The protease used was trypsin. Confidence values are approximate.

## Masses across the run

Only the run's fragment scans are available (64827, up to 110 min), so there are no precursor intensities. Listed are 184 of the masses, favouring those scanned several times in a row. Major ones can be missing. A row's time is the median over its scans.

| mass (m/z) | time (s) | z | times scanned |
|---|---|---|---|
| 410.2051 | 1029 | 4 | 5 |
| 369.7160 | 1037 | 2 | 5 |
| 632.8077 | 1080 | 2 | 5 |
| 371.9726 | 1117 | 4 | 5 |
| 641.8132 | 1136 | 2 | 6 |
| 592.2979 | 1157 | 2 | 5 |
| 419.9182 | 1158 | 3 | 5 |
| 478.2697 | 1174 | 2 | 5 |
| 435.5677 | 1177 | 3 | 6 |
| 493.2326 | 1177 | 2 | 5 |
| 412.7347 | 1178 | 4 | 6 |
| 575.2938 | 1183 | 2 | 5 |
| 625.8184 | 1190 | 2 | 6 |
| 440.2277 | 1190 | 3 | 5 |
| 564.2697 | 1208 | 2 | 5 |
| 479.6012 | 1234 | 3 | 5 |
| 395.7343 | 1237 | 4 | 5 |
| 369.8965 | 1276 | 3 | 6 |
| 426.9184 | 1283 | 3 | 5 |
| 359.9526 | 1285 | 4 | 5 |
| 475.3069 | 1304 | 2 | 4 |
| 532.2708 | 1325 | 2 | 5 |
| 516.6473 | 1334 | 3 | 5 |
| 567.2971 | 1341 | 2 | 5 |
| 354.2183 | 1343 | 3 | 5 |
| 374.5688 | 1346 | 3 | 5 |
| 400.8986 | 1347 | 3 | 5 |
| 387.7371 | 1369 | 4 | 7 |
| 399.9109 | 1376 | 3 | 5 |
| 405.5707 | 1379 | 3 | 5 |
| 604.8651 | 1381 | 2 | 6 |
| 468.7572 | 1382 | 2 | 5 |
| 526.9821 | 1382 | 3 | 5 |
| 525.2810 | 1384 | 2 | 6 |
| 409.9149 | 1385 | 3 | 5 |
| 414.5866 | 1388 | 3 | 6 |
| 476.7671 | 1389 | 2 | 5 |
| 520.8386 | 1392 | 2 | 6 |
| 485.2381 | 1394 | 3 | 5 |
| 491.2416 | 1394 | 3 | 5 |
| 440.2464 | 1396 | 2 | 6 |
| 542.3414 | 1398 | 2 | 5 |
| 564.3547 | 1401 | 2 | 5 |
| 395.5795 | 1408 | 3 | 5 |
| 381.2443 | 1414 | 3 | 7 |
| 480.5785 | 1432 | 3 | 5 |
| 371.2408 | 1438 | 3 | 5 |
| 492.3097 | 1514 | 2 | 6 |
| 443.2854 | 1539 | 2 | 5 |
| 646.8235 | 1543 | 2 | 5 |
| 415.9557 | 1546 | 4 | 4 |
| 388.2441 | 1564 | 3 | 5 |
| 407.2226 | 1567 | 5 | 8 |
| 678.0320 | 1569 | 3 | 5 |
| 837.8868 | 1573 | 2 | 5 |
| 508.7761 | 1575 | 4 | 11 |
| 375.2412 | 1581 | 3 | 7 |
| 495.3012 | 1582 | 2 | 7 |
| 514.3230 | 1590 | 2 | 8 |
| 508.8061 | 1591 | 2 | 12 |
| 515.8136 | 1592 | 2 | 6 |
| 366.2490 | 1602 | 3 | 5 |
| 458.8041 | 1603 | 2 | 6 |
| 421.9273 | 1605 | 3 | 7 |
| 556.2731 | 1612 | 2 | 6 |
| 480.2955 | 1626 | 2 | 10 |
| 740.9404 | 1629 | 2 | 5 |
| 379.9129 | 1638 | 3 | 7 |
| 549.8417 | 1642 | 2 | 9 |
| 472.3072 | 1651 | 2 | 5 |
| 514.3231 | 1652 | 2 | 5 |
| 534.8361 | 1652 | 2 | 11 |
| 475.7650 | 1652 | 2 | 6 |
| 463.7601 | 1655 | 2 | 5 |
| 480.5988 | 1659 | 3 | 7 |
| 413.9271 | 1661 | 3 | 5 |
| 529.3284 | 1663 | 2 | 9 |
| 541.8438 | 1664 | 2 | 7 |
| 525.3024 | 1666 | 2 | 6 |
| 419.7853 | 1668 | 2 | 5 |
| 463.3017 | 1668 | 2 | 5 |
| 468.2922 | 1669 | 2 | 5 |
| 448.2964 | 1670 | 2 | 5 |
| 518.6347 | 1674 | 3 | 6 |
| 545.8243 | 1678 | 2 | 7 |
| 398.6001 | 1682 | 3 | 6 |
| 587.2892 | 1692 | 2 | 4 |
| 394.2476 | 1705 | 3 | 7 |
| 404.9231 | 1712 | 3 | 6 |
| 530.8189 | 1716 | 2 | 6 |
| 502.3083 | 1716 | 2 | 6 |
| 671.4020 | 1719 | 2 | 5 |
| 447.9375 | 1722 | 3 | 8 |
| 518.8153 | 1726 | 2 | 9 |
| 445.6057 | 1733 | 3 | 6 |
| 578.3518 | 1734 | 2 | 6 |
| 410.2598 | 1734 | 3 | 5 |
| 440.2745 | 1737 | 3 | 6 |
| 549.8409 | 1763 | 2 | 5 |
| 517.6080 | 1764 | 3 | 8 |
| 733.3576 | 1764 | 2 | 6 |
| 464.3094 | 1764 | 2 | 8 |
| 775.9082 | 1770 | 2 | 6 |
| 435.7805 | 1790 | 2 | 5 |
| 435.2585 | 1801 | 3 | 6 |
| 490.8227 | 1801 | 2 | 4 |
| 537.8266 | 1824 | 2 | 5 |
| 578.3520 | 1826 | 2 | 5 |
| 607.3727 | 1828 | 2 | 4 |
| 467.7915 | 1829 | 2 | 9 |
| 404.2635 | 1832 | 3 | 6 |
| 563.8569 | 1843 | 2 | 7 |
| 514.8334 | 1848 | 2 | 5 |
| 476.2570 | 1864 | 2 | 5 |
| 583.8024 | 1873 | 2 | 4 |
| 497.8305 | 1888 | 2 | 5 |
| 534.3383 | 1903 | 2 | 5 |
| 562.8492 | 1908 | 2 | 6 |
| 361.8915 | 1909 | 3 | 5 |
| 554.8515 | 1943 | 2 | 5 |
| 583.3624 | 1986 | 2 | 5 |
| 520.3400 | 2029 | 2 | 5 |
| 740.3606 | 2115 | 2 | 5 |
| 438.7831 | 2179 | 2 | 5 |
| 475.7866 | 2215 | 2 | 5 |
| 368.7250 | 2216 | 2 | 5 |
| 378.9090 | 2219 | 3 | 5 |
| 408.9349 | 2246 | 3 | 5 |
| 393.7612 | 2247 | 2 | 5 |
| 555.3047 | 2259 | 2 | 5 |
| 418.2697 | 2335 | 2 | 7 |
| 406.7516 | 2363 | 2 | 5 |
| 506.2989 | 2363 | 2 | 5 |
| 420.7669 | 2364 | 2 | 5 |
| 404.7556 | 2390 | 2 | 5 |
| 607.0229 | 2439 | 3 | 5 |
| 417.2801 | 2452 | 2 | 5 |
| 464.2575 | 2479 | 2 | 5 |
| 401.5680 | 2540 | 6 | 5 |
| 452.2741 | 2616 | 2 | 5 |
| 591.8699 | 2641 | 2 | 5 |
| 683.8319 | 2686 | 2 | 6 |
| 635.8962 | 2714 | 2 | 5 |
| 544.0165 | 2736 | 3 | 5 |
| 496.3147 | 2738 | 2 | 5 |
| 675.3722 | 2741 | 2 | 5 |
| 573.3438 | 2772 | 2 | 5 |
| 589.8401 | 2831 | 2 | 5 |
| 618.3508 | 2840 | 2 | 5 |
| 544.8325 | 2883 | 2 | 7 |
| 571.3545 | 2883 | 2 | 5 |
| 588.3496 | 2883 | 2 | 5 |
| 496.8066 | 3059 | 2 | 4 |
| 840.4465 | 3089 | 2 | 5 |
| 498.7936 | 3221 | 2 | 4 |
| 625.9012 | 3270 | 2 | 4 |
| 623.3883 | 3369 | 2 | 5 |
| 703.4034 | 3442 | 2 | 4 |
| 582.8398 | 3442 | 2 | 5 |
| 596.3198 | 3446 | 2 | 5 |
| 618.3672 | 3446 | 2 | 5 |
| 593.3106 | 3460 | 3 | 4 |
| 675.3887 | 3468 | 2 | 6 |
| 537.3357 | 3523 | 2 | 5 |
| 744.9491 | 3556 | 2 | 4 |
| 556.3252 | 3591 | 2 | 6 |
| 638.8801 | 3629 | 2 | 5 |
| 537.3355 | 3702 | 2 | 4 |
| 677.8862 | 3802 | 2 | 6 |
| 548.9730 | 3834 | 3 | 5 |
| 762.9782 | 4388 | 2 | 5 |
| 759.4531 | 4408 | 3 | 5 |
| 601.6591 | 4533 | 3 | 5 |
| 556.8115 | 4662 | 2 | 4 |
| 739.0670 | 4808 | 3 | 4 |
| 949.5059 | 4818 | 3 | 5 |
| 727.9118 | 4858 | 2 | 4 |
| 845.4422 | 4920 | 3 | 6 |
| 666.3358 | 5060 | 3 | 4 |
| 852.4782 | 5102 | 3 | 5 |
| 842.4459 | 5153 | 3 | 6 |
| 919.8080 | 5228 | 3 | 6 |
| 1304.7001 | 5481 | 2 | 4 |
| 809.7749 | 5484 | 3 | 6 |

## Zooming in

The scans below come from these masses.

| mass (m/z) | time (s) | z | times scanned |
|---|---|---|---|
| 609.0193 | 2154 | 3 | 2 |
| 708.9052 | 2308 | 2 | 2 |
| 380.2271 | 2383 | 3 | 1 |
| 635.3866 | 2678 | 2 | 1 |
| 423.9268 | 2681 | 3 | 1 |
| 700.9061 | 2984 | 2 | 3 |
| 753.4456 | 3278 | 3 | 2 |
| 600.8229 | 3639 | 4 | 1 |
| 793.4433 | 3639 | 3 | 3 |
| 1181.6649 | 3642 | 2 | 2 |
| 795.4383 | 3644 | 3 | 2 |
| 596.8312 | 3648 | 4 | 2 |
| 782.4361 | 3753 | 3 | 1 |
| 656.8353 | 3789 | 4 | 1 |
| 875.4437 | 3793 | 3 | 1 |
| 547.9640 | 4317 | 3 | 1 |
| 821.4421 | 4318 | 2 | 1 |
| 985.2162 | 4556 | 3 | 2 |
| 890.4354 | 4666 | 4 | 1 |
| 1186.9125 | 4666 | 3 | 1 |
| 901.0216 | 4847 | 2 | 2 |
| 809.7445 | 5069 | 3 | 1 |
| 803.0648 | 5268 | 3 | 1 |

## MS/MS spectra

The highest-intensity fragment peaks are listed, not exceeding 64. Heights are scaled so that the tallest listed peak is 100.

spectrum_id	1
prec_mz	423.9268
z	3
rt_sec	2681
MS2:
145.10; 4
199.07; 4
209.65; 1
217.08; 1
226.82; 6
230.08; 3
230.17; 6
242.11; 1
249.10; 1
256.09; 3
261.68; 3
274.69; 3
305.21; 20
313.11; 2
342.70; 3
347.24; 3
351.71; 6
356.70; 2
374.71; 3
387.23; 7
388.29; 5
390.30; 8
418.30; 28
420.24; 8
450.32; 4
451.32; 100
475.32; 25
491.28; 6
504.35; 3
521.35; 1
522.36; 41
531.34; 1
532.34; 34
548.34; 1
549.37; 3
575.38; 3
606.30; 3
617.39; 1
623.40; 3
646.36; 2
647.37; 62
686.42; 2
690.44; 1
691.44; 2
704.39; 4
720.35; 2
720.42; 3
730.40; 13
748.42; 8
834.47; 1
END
Matched peaks:
451.32,y(1) +K(+304.21)
522.36,y(2) +A
261.68,y(2) 2+
623.40,y(3) +T
418.30,b(1) +(+304.21)-L
475.32,b(2) +G
532.34,b(3) +G
647.37,b(4) +D
748.42,b(5) +T
720.42,y(4)-H2O
834.47,y(6)-H2O
730.40,b(5)-H2O
390.30,a(1)
504.35,a(3)
199.07,internal DT-H2O
217.08,internal DT
230.08,internal GGD
305.21,whole tag
Best candidate: (+304.21)-LGGDTAK(+304.21) (almost certain)

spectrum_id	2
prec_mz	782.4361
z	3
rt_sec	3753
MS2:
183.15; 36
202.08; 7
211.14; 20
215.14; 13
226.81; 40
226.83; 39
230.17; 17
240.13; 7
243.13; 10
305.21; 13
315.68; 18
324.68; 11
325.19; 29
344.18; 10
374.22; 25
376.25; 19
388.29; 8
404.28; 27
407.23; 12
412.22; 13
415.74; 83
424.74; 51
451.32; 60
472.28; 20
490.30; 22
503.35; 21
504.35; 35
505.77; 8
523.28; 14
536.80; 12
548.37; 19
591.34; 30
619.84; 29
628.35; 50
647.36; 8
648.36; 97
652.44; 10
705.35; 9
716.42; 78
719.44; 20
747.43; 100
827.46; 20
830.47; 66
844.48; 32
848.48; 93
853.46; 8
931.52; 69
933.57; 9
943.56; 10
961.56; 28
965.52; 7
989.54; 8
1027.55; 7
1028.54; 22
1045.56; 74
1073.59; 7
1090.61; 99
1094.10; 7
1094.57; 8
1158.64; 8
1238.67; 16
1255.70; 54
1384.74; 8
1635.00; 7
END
Matched peaks:
451.32,y(1) +K(+304.21)
548.37,y(2) +P
716.42,y(4) +N(-17.03)A
844.48,y(5) +Q
931.52,y(6) +S
1045.56,y(7) +N
523.28,y(7) 2+
1158.64,y(8) +I
1255.70,y(9) +P
628.35,y(9) 2+
1384.74,y(10) +E
376.25,b(1) +(+304.21)-A
490.30,b(2) +N
591.34,b(3) +T
648.36,b(4) +G
747.43,b(5) +V
848.48,b(6) +T
961.56,b(7) +L
1090.61,b(8) +E
827.46,y(5)-NH3
1027.55,y(7)-H2O
1028.54,y(7)-NH3
1238.67,y(9)-NH3
619.84,y(9)-NH3 2+
830.47,b(6)-H2O
943.56,b(7)-H2O
1073.59,b(8)-NH3
719.44,a(5)
933.57,a(7)
183.15,internal PI-CO
202.08,internal NS
211.14,internal PI
215.14,internal TL
243.13,internal LE
325.19,internal PIN
344.18,internal TLE
412.22,internal PINS
305.21,whole tag
Best candidate: (+304.21)-ANTGVTLEPINSQN(-17.03)APK(+304.21) (more likely than not)

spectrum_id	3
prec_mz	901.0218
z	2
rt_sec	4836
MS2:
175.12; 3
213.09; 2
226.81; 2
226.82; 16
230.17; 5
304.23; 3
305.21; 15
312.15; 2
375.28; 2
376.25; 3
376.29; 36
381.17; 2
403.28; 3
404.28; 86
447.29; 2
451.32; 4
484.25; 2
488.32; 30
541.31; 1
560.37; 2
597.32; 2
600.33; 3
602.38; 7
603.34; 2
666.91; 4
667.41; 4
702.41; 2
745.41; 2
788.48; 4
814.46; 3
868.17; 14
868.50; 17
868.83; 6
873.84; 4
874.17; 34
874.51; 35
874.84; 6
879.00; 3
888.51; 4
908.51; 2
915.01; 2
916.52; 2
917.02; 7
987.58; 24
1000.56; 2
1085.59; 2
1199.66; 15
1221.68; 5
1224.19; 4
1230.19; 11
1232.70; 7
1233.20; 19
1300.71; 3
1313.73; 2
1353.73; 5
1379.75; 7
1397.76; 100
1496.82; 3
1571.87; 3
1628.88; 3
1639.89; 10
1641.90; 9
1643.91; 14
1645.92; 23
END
Matched peaks:
175.12,y(1) +R
488.32,y(4) +LTV
702.41,y(6) +VD
888.51,y(8) +SV
987.58,y(9) +V
1199.66,y(11) +PN(+0.98)
600.33,y(11) 2+
1300.71,y(12) +T
1397.76,y(13) +P
404.28,b(1) +(+304.21)-V
602.38,b(3) +PT
814.46,b(5) +PN(+0.98)
1000.56,b(7) +VS
1313.73,b(10) +VVD
1379.75,y(13)-H2O
376.29,a(1)
213.09,internal PN(+0.98)
312.15,internal PN(+0.98)V
597.32,internal PN(+0.98)VSVV
305.21,whole tag
Best candidate: (+304.21)-VPTPN(+0.98)VSVVDLTVR (almost certain)

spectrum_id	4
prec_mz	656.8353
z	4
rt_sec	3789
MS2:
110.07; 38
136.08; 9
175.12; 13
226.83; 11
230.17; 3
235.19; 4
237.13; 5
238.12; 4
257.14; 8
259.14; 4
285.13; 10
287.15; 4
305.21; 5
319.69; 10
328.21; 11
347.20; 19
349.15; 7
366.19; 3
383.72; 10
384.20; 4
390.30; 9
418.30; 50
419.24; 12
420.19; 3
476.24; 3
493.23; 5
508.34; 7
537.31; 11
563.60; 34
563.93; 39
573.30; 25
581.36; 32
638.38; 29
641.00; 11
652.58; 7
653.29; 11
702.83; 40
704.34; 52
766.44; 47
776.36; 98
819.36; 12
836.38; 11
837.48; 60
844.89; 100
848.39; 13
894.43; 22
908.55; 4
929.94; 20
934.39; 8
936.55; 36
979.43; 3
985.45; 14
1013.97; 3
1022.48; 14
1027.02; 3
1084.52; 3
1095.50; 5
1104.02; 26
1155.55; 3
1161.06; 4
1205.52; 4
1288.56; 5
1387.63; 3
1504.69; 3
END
Matched peaks:
175.12,y(1) +R
347.20,y(3) +AT
476.24,y(4) +E
573.30,y(5) +P
287.15,y(5) 2+
704.34,y(6) +M
819.36,y(7) +D
934.39,y(8) +D
653.29,y(11) 2+ +NTR
702.83,y(12) 2+ +V
776.36,y(13) 2+ +F
844.89,y(14) 2+ +H
563.60,y(14) 3+
894.43,y(15) 2+ +V
929.94,y(16) 2+ +A
1022.48,y(18) 2+ +GQ
1104.02,y(19) 2+ +Y
418.30,b(1) +(+304.21)-I
581.36,b(2) +Y
638.38,b(3) +G
766.44,b(4) +Q
837.48,b(5) +A
936.55,b(6) +V
537.31,b(7) 2+ +H
641.00,b(14) 3+
259.14,y(2)-NH3
1288.56,y(11)-NH3
1387.63,y(12)-NH3
836.38,y(14)-NH3 2+
1013.97,y(18)-NH3 2+
1095.50,y(19)-NH3 2+
390.30,a(1)
908.55,a(6)
652.58,parent-NH3 4+
237.13,internal VH
257.14,internal HF-CO
285.13,internal HF
349.15,internal YGQ
384.20,internal VHF
420.19,internal YGQA
110.07,immonium H
136.08,immonium Y
305.21,whole tag
563.93,y(14) 3+ M+1
Best candidate: (+304.21)-IYGQAVHFVNTRDDMPEATR (almost certain)

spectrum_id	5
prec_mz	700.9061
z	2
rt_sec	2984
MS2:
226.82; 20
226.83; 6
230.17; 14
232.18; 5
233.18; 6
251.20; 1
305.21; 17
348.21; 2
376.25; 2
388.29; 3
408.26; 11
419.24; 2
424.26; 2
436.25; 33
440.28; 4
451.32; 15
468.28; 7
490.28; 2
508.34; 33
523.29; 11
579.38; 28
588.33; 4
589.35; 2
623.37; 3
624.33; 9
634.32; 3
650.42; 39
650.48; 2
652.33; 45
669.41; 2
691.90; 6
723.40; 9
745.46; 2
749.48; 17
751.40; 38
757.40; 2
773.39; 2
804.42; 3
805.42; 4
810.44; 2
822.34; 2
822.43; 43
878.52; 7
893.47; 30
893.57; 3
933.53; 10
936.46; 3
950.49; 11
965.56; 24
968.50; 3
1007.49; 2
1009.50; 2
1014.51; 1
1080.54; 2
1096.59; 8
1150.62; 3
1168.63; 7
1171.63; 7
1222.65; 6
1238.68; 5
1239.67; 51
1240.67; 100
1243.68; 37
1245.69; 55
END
Matched peaks:
451.32,y(1) +K(+304.21)
508.34,y(2) +G
579.38,y(3) +A
650.42,y(4) +A
749.48,y(5) +V
878.52,y(6) +E
965.56,y(7) +S
436.25,b(1) +(+304.21)-M
523.29,b(2) +S
652.33,b(3) +E
751.40,b(4) +V
822.43,b(5) +A
893.47,b(6) +A
950.49,b(7) +G
634.32,b(3)-H2O
804.42,b(5)-H2O
408.26,a(1)
624.33,a(3)
723.40,a(4)
691.90,parent-H2O 2+
305.21,whole tag
Best candidate: (+304.21)-MSEVAAGK(+304.21) (almost certain)

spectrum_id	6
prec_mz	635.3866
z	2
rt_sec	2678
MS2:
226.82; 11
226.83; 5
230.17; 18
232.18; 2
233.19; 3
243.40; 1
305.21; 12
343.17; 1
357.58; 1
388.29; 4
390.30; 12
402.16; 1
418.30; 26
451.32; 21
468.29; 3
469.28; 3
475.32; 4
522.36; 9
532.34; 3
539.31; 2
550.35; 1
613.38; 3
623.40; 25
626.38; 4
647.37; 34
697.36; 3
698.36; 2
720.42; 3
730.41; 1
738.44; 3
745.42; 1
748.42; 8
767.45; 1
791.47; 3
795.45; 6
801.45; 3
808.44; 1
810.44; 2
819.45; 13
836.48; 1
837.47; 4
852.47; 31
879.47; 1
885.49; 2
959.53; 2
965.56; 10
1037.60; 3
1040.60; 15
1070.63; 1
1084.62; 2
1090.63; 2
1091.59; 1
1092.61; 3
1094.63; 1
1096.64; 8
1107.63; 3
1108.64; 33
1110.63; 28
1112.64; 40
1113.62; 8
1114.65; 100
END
Same neutral mass as scan 1, in a different charge state and at about the same time. Recurring here: scan 1's b(1), b(2), b(3), b(4), b(5), y(1), y(2) and y(3).
Matched peaks:
451.32,y(1) +K(+304.21)
522.36,y(2) +A
623.40,y(3) +T
738.44,y(4) +D
795.45,y(5) +G
852.47,y(6) +G
418.30,b(1) +(+304.21)-L
475.32,b(2) +G
532.34,b(3) +G
647.37,b(4) +D
748.42,b(5) +T
819.45,b(6) +A
720.42,y(4)-H2O
730.41,b(5)-H2O
801.45,b(6)-H2O
390.30,a(1)
626.38,parent-H2O 2+
305.21,whole tag
Best candidate: (+304.21)-LGGDTAK(+304.21) (almost certain)

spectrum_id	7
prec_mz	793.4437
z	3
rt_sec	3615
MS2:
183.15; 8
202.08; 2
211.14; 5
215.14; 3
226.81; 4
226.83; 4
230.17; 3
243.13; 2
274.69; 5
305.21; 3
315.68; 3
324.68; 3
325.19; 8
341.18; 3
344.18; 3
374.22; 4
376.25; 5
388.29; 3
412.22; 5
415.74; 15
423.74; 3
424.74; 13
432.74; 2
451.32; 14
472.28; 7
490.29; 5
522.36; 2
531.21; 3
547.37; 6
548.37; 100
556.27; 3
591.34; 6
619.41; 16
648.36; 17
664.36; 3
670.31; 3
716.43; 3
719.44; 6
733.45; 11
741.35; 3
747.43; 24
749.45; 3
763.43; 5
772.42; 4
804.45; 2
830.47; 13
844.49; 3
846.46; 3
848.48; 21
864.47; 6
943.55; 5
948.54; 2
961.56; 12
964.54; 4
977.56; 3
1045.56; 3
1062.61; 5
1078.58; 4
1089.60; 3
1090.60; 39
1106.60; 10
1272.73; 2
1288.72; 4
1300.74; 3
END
Matched peaks: no ion series assigned
Best candidate: no peptide assigned

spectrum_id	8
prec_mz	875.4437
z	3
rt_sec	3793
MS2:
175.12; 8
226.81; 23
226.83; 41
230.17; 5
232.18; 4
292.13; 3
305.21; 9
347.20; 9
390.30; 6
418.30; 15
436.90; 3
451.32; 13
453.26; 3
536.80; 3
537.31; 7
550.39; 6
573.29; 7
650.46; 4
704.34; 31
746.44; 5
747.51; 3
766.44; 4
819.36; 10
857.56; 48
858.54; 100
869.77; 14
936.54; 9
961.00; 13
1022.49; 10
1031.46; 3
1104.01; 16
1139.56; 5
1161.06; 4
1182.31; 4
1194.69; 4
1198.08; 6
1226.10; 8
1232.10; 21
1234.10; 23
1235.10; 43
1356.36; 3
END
Same neutral mass as scan 4, at another charge and at about the same time. Shared peaks include scan 4's b(7) 2+, y(1), y(3), y(5), y(6), y(7), y(18) 2+ and y(19) 2+.
Matched peaks:
175.12,y(1) +R
347.20,y(3) +AT
573.29,y(5) +PE
704.34,y(6) +M
819.36,y(7) +D
1022.49,y(18) 2+
1104.01,y(19) 2+ +Y
418.30,b(1) +(+304.21)-I
766.44,b(4) +YGQ
936.54,b(6) +AV
537.31,b(7) 2+ +H
961.00,b(14) 2+
1139.56,b(17) 2+ +MPE
390.30,a(1)
869.77,parent-NH3 3+
305.21,whole tag
Best candidate: (+304.21)-IYGQAVHFVNTRDDMPEATR (almost certain)

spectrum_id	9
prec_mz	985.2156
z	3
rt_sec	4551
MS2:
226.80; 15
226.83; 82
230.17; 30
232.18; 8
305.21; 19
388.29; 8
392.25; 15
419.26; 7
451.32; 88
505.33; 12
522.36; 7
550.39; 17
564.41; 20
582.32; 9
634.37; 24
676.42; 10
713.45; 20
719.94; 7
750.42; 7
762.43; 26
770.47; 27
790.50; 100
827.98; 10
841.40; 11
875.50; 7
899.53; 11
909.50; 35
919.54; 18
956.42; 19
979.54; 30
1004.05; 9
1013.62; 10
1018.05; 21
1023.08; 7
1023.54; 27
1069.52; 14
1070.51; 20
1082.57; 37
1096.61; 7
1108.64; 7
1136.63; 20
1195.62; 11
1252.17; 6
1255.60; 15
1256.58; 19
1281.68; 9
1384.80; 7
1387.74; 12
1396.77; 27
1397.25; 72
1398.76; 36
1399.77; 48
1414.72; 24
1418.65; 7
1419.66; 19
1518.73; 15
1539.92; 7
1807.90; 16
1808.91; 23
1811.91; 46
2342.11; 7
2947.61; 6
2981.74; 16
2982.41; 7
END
Matched peaks:
451.32,y(1) +K(+304.21)
564.41,y(2) +I
790.50,y(4) +PE
919.54,y(5) +E
676.42,y(6) 2+ +K(+304.21)
719.94,y(7) 2+ +S
1539.92,y(8) +T
770.47,y(8) 2+
827.98,y(9) 2+ +D
1023.08,y(12) 2+ +NIY
1096.61,y(13) 2+ +F
392.25,b(1) +(+304.21)-S
505.33,b(2) +L
634.37,b(3) +E
762.43,b(4) +Q
909.50,b(5) +F
1023.54,b(6) +N
1136.63,b(7) +I
1414.72,b(9) +YD
1018.05,b(12) 2+ +TSK(+304.21)
1082.57,b(13) 2+ +E
1195.62,b(15) 2+ +PE
1252.17,b(16) 2+ +I
1108.64,a(7)
979.54,parent-NH3 3+
305.21,whole tag
Best candidate: (+304.21)-SLEQFNIYDTSK(+304.21)EPEIK(+304.21) (almost certain)
Likely co-fragmented peptide: (+304.21)-GGYGSDDLWYVK(+304.21), 2+, precursor 984.52. Ions: b(2) 419.26, y(2) 550.39, b(3) 582.32, y(3) 713.45, b(6) 841.40, y(4) 899.53, b(7) 956.42, b(8) 1069.52, b(10) 1418.65

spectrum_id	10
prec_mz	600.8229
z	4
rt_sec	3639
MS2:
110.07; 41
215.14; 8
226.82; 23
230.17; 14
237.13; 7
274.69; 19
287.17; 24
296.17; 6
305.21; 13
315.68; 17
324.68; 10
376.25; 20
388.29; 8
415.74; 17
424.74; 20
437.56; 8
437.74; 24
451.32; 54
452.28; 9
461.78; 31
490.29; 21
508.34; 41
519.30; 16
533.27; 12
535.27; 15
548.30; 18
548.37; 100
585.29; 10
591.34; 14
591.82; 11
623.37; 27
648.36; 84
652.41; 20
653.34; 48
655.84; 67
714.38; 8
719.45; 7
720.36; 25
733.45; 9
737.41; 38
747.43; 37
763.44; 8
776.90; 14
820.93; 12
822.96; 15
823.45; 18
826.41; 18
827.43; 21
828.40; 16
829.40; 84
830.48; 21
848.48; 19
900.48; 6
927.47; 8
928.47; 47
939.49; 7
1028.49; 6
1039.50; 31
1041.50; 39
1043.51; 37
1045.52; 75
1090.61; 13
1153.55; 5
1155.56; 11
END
Matched peaks: no ion series assigned
Best candidate: no peptide assigned

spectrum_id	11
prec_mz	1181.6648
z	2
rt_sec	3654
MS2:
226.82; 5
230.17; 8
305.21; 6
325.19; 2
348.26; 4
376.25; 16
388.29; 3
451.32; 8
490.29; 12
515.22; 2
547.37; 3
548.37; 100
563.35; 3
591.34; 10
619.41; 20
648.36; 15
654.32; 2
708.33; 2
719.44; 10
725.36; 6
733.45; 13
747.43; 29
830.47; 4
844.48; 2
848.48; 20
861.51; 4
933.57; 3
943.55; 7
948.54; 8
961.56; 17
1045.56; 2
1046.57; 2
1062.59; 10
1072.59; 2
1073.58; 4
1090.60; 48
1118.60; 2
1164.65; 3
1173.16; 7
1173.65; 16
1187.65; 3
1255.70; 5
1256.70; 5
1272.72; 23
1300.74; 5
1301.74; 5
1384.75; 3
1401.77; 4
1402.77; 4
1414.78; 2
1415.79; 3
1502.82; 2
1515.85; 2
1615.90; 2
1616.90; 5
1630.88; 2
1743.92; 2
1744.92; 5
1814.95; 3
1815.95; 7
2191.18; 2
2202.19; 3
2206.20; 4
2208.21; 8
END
Matched peaks:
451.32,y(1) +K(+304.21)
548.37,y(2) +P
619.41,y(3) +A
733.45,y(4) +N
861.51,y(5) +Q
948.54,y(6) +S
1062.59,y(7) +N
1272.72,y(9) +PI
1401.77,y(10) +E
1615.90,y(12) +TL
376.25,b(1) +(+304.21)-A
490.29,b(2) +N
591.34,b(3) +T
648.36,b(4) +G
747.43,b(5) +V
848.48,b(6) +T
961.56,b(7) +L
1090.60,b(8) +E
1187.65,b(9) +P
1300.74,b(10) +I
1414.78,b(11) +N
1743.92,b(14) +SQN
1814.95,b(15) +A
844.48,y(5)-NH3
1045.56,y(7)-NH3
1255.70,y(9)-NH3
1384.75,y(10)-NH3
830.47,b(6)-H2O
943.55,b(7)-H2O
1072.59,b(8)-H2O
1073.58,b(8)-NH3
348.26,a(1)
563.35,a(3)
719.44,a(5)
933.57,a(7)
1173.16,parent-NH3 2+
325.19,internal PIN
654.32,internal PINSQN
305.21,whole tag
1046.57,y(7)-NH3 M+1
1173.65,parent-NH3 2+ M+1
1256.70,y(9)-NH3 M+1
1301.74,b(10) M+1
1402.77,y(10) M+1
1415.79,b(11) M+1
Best candidate: (+304.21)-ANTGVTLEPINSQNAPK(+304.21) (almost certain)

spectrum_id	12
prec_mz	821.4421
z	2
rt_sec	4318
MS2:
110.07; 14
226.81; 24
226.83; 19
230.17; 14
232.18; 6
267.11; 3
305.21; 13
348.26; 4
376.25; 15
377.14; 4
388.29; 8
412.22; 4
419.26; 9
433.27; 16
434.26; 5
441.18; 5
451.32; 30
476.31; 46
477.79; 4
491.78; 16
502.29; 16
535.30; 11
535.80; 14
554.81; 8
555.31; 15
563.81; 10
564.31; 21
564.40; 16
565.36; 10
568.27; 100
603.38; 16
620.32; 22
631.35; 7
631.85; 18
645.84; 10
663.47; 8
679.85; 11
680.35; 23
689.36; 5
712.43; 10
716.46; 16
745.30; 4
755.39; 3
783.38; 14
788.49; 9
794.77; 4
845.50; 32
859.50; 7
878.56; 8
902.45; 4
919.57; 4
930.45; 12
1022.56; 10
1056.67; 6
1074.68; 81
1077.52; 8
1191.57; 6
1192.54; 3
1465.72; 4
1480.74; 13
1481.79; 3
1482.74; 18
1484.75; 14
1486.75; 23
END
Matched peaks:
451.32,y(1) +K(+304.21)
565.36,y(2) +N
712.43,y(3) +F
859.50,y(4) +F
1022.56,y(5) +Y
376.25,b(1) +(+304.21)-A
620.32,b(3) +ED
783.38,b(4) +Y
930.45,b(5) +F
1077.52,b(6) +F
1191.57,b(7) +N
348.26,a(1)
755.39,a(4)
902.45,a(5)
305.21,whole tag
Best candidate: (+304.21)-AEDYFFNK(+304.21) (almost certain)

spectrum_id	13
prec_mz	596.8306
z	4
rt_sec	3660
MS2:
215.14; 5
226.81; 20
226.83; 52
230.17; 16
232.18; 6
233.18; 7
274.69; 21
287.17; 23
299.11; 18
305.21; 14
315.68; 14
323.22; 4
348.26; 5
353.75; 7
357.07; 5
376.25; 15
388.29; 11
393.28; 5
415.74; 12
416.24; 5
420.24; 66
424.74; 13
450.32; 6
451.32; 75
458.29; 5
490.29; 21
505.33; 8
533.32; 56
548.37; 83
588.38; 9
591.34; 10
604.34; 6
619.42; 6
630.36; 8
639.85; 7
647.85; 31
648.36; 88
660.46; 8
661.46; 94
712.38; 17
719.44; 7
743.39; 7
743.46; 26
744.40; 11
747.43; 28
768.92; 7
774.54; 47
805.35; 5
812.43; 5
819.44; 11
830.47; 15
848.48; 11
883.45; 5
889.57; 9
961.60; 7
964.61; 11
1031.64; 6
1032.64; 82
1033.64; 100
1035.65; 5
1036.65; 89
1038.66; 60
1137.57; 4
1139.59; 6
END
Against scan 11, this peptide measures about 21.98 Da heavier. The peaks in common include scan 11's b(2), b(3), b(4), b(5), b(6), y(1), y(2) and y(3).
Matched peaks:
451.32,y(1) +K(+304.21)
548.37,y(2) +P
274.69,y(2) 2+
619.42,y(3) +A
712.38,y(10) 2+
768.92,y(11) 2+ +L
819.44,y(12) 2+ +T
376.25,b(1) +(+304.21)-A
490.29,b(2) +N
591.34,b(3) +T
648.36,b(4) +G
747.43,b(5) +V
848.48,b(6) +T
630.36,b(4)-H2O
830.47,b(6)-H2O
348.26,a(1)
719.44,a(5)
305.21,whole tag
Best candidate: (+304.21)-ANTGVTLEPINSQNAPK(+304.21) and a sodium ion in place of a proton (+21.982 Da), position not fixed by the fragments (highly likely)

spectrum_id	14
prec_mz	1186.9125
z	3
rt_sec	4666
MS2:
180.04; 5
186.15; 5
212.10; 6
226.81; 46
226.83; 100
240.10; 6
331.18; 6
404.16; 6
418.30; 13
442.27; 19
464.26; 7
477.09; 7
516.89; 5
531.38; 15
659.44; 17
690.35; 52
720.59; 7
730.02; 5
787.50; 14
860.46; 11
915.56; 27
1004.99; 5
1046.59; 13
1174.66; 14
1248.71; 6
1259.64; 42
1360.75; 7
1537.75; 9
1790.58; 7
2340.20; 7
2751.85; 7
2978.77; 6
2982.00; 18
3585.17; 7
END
Matched peaks:
464.26,y(4)
690.35,y(6) +PE
860.46,y(8) +GL
1259.64,y(12)
418.30,b(1) +(+304.21)-L
531.38,b(2) +L
659.44,b(3) +Q
787.50,b(4) +Q
915.56,b(5) +Q
1046.59,b(6) +M
1174.66,b(7) +Q
212.10,internal PN
Best candidate: (+304.21)-LLQQQMQGQQQEDYGGYPNSTGLPEAAFR (highly likely)

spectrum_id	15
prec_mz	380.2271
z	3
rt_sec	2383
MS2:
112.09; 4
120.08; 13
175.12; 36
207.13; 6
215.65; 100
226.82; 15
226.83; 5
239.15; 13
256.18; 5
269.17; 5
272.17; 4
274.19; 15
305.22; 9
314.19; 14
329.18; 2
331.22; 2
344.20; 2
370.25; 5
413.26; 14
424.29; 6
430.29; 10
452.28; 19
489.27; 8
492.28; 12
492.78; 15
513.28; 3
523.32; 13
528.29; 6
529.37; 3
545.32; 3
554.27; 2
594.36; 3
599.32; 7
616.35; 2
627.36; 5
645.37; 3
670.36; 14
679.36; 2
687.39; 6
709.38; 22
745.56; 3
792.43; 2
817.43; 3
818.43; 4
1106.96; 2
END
Matched peaks:
175.12,y(1) +R
331.22,y(2) +R
430.29,y(3) +V
215.65,y(3) 2+
545.32,y(4) +D
616.35,y(5) +A
687.39,y(6) +A
344.20,y(6) 2+
452.28,b(1) +(+304.21)-F
523.32,b(2) +A
594.36,b(3) +A
709.38,b(4) +D
314.19,y(2)-NH3
413.26,y(3)-NH3
207.13,y(3)-NH3 2+
528.29,y(4)-NH3
599.32,y(5)-NH3
670.36,y(6)-NH3
424.29,a(1)
256.18,internal VR
112.09,immonium R-NH3
120.08,immonium F
305.22,whole tag
Best candidate: (+304.21)-FAADVRR (almost certain)

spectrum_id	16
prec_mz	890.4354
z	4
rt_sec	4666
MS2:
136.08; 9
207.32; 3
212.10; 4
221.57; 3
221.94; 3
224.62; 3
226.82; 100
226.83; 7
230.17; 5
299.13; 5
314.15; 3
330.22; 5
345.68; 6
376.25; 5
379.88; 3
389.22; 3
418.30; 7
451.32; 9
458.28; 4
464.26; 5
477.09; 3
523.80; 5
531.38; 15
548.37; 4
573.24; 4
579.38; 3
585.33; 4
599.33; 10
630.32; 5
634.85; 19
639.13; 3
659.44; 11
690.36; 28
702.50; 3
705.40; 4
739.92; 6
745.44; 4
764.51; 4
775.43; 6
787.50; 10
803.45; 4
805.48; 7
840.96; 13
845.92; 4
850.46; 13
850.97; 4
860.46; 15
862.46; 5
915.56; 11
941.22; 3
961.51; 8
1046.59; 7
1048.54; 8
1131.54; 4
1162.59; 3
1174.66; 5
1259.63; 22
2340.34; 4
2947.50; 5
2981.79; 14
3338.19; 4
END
Same neutral mass as scan 14, at another charge and at about the same time. The peaks in common include that scan's b(4), b(5), b(6), b(7), y(4), y(6), y(8) and y(12).
Matched peaks:
464.26,y(4)
690.36,y(6) +PE
345.68,y(6) 2+
860.46,y(8) +GL
961.51,y(9) +T
1048.54,y(10) +S
1162.59,y(11) +N
1259.63,y(12) +P
630.32,y(12) 2+
418.30,b(1) +(+304.21)-L
531.38,b(2) +L
659.44,b(3) +Q
787.50,b(4) +Q
915.56,b(5) +Q
1046.59,b(6) +M
1174.66,b(7) +Q
299.13,internal PNS
314.15,internal QGQ
136.08,immonium Y
Best candidate: (+304.21)-LLQQQMQGQQQEDYGGYPNSTGLPEAAFR (almost certain)

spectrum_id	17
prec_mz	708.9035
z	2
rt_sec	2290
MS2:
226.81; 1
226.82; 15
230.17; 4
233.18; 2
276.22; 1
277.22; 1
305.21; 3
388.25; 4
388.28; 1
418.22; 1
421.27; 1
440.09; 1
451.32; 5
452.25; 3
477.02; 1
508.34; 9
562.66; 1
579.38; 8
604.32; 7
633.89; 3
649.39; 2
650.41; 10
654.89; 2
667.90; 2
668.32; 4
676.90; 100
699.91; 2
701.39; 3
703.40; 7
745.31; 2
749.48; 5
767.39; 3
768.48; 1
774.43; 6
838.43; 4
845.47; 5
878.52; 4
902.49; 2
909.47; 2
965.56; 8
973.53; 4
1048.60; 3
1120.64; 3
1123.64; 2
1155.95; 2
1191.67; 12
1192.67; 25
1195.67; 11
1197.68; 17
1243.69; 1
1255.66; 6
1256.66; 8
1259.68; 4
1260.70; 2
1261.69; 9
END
Against scan 5, this peptide measures about 15.99 Da heavier. Recurring here: scan 5's y(1), y(2), y(3), y(4), y(5), y(6) and y(7). Shifted by that mass: that scan's b(1) to 452.25, b(3) to 668.32, b(4) to 767.39, b(5) to 838.43, b(6) to 909.47.
Matched peaks:
451.32,y(1) +K(+304.21)
508.34,y(2) +G
579.38,y(3) +A
650.41,y(4) +A
749.48,y(5) +V
878.52,y(6) +E
965.56,y(7) +S
452.25,b(1) +(+304.21)-M(+15.99)
668.32,b(3) +SE
767.39,b(4) +V
838.43,b(5) +A
909.47,b(6) +A
604.32,b(3)-CH4SO
703.40,b(4)-CH4SO
774.43,b(5)-CH4SO
845.47,b(6)-CH4SO
902.49,b(7)-CH4SO
676.90,parent-CH4SO 2+
305.21,whole tag
Best candidate: (+304.21)-M(+15.99)SEVAAGK(+304.21) (almost certain)

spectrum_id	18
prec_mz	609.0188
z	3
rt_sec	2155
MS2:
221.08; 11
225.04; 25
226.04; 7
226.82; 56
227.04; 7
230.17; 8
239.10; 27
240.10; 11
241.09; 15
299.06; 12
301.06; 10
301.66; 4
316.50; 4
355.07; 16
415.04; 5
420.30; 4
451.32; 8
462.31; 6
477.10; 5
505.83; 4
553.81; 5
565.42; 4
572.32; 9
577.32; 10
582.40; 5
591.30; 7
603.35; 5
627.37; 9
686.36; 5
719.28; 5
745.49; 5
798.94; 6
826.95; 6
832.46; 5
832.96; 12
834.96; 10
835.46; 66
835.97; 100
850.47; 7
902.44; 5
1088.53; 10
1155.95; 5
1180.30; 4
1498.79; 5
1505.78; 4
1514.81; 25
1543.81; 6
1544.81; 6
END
Matched peaks:
572.32,y(5)
686.36,y(6) +N
902.44,y(8) +SE
1088.53,y(10) +SV
462.31,b(3) 2+ +(+304.21)-K(+304.21)SV
505.83,b(4) 2+ +S
627.37,b(6) 2+ +EN
603.35,parent-NH3 3+
Best candidate: (+304.21)-K(+304.21)SVSENPSNVR (highly likely)

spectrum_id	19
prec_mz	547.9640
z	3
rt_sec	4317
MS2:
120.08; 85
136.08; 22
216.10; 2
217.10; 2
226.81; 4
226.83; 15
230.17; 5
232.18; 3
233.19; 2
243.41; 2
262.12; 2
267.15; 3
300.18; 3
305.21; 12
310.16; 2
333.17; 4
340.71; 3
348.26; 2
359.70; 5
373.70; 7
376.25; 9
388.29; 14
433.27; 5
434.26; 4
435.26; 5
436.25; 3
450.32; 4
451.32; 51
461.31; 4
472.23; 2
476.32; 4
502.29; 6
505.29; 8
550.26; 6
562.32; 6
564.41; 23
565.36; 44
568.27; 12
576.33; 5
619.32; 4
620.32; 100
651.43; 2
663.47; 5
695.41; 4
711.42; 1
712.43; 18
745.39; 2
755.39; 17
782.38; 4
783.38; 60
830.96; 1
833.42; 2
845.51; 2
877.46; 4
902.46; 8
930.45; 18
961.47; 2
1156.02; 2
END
Same neutral mass as scan 12, at another charge and at about the same time. The peaks in common include scan 12's b(1), b(3), b(4), b(5), y(1), y(2) and y(3).
Matched peaks:
451.32,y(1) +K(+304.21)
565.36,y(2) +N
712.43,y(3) +F
376.25,b(1) +(+304.21)-A
505.29,b(2) +E
620.32,b(3) +D
783.38,b(4) +Y
930.45,b(5) +F
695.41,y(3)-NH3
348.26,a(1)
755.39,a(4)
902.46,a(5)
262.12,internal FN
120.08,immonium F
136.08,immonium Y
305.21,whole tag
Best candidate: (+304.21)-AEDYFFNK(+304.21) (almost certain)

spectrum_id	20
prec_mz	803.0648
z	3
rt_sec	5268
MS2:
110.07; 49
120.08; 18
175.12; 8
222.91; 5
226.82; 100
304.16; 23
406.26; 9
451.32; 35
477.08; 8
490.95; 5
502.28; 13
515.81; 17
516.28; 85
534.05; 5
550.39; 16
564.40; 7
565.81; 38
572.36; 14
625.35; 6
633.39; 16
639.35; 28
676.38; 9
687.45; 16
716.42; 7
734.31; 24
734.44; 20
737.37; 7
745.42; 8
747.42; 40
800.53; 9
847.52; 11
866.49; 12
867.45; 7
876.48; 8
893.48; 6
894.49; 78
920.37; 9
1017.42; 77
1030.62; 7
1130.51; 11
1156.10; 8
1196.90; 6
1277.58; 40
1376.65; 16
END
Matched peaks:
175.12,y(1) +R
304.16,y(2) +E
734.31,y(5) +EWD
920.37,y(7) +AD
1017.42,y(8) +P
1130.51,y(9) +I
1277.58,y(10) +F
1376.65,y(11) +V
676.38,b(3) +(+304.21)-LEE
747.42,b(4) +A
894.49,b(5) +F
516.28,b(6) 2+ +H
565.81,b(7) 2+ +V
639.35,b(8) 2+ +F
876.48,b(5)-H2O
110.07,immonium H
120.08,immonium F
Best candidate: (+304.21)-LEEAFHVFIPADEWDER (almost certain)

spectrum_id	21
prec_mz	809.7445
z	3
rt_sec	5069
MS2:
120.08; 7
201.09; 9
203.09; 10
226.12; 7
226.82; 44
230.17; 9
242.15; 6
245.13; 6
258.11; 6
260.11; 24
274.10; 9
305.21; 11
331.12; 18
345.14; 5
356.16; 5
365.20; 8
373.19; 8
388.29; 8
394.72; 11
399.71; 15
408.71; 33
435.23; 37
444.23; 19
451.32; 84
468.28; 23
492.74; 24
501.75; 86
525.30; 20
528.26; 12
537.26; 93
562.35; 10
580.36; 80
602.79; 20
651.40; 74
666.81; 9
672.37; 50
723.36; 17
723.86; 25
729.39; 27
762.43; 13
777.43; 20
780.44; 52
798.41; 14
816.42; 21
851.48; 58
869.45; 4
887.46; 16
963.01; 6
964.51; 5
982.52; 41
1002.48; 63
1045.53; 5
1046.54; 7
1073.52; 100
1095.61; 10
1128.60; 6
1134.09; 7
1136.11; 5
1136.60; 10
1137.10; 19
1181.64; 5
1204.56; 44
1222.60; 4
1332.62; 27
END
Matched peaks:
451.32,y(1) +K(+304.21)
580.36,y(2) +E
651.40,y(3) +A
780.44,y(4) +E
851.48,y(5) +A
982.52,y(6) +M
1095.61,y(7) +I
468.28,b(1) +(+304.21)-Y
525.30,b(2) +G
672.37,b(3) +F
729.39,b(4) +G
816.42,b(5) +S
887.46,b(6) +A
1002.48,b(7) +D
1073.52,b(8) +A
1204.56,b(9) +M
1332.62,b(10) +Q
562.35,y(2)-H2O
762.43,y(4)-H2O
964.51,y(6)-H2O
798.41,b(5)-H2O
869.45,b(6)-H2O
1045.53,a(8)
201.09,internal AE
203.09,internal AM
242.15,internal QI
245.13,internal IM
258.11,internal ADA
260.11,internal MQ
274.10,internal SAD
331.12,internal GSAD
345.14,internal SADA
373.19,internal MQI
120.08,immonium F
305.21,whole tag
Best candidate: (+304.21)-YGFGSADAMQIMAEAEK(+304.21) (almost certain)

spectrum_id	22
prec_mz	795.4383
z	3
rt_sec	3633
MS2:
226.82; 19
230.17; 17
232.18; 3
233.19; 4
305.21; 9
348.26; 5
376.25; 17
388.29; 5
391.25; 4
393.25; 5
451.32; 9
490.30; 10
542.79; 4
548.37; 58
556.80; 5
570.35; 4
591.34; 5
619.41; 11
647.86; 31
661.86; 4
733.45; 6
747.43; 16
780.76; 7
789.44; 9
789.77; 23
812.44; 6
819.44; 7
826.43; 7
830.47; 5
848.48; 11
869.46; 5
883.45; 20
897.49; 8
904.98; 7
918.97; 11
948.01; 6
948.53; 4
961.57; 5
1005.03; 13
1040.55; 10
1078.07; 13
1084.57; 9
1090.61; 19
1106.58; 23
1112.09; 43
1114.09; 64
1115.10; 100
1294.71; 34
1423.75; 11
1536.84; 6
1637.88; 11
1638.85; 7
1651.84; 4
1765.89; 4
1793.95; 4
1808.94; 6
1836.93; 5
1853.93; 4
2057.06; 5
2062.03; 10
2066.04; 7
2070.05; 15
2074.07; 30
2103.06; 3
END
The same neutral mass and time as scan 13, whose b(2), b(3), b(5), b(6), y(2), y(3) and y(12) 2+ are here too. So it is probably the same peptide, though this scan can't settle it alone.
Matched peaks: no ion series assigned
Best candidate: none found

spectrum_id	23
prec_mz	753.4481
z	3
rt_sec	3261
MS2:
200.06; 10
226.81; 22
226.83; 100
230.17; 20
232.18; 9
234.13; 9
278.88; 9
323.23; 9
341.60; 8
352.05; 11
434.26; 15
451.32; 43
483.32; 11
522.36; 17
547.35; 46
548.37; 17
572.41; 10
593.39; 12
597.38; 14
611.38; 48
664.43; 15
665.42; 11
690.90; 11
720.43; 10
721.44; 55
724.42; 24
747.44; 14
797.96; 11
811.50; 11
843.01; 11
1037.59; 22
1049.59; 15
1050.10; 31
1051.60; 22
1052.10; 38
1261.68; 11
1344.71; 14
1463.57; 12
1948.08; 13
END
Matched peaks:
451.32,y(1) +K(+304.21)
522.36,y(2) +A
593.39,y(3) +A
664.43,y(4) +A
811.50,y(5) +F
1037.59,y(7) +PE
434.26,b(1) +(+304.21)-E
483.32,b(3) 2+ +K(+304.21)V
547.35,b(4) 2+ +Q
611.38,b(5) 2+ +Q
724.42,b(7) 2+ +PE
797.96,b(8) 2+ +F
747.44,parent-H2O 3+
Best candidate: (+304.21)-EK(+304.21)VQQPEFAAAK(+304.21) (almost certain)

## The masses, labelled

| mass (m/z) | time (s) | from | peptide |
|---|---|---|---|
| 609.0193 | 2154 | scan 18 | (+304.21)-K(+304.21)SVSENPSNVR |
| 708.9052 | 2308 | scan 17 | (+304.21)-M(+15.99)SEVAAGK(+304.21) |
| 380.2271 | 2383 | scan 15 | (+304.21)-FAADVRR |
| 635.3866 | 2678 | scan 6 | (+304.21)-LGGDTAK(+304.21) |
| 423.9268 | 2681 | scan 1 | (+304.21)-LGGDTAK(+304.21) |
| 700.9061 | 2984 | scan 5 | (+304.21)-MSEVAAGK(+304.21) |
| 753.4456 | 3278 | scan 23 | (+304.21)-EK(+304.21)VQQPEFAAAK(+304.21) |
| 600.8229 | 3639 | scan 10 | no label |
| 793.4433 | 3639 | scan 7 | no label |
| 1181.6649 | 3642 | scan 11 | (+304.21)-ANTGVTLEPINSQNAPK(+304.21) |
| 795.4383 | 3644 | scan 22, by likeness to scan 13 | (+304.21)-ANTGVTLEPINSQNAPK(+304.21) plus a sodium ion in place of a proton (+21.982 Da), site not determined |
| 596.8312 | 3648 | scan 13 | (+304.21)-ANTGVTLEPINSQNAPK(+304.21) + a sodium ion in place of a proton (+21.982 Da) (site open) |
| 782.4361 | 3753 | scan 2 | (+304.21)-ANTGVTLEPINSQN(-17.03)APK(+304.21) (uncertain) |
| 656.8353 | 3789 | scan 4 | (+304.21)-IYGQAVHFVNTRDDMPEATR |
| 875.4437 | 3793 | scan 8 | (+304.21)-IYGQAVHFVNTRDDMPEATR |
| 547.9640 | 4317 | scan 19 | (+304.21)-AEDYFFNK(+304.21) |
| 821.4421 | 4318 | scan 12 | (+304.21)-AEDYFFNK(+304.21) |
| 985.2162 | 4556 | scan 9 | (+304.21)-SLEQFNIYDTSK(+304.21)EPEIK(+304.21) |
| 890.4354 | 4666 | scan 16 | (+304.21)-LLQQQMQGQQQEDYGGYPNSTGLPEAAFR |
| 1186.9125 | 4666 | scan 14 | (+304.21)-LLQQQMQGQQQEDYGGYPNSTGLPEAAFR |
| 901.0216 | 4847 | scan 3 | (+304.21)-VPTPN(+0.98)VSVVDLTVR |
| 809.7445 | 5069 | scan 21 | (+304.21)-YGFGSADAMQIMAEAEK(+304.21) |
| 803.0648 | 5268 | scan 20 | (+304.21)-LEEAFHVFIPADEWDER |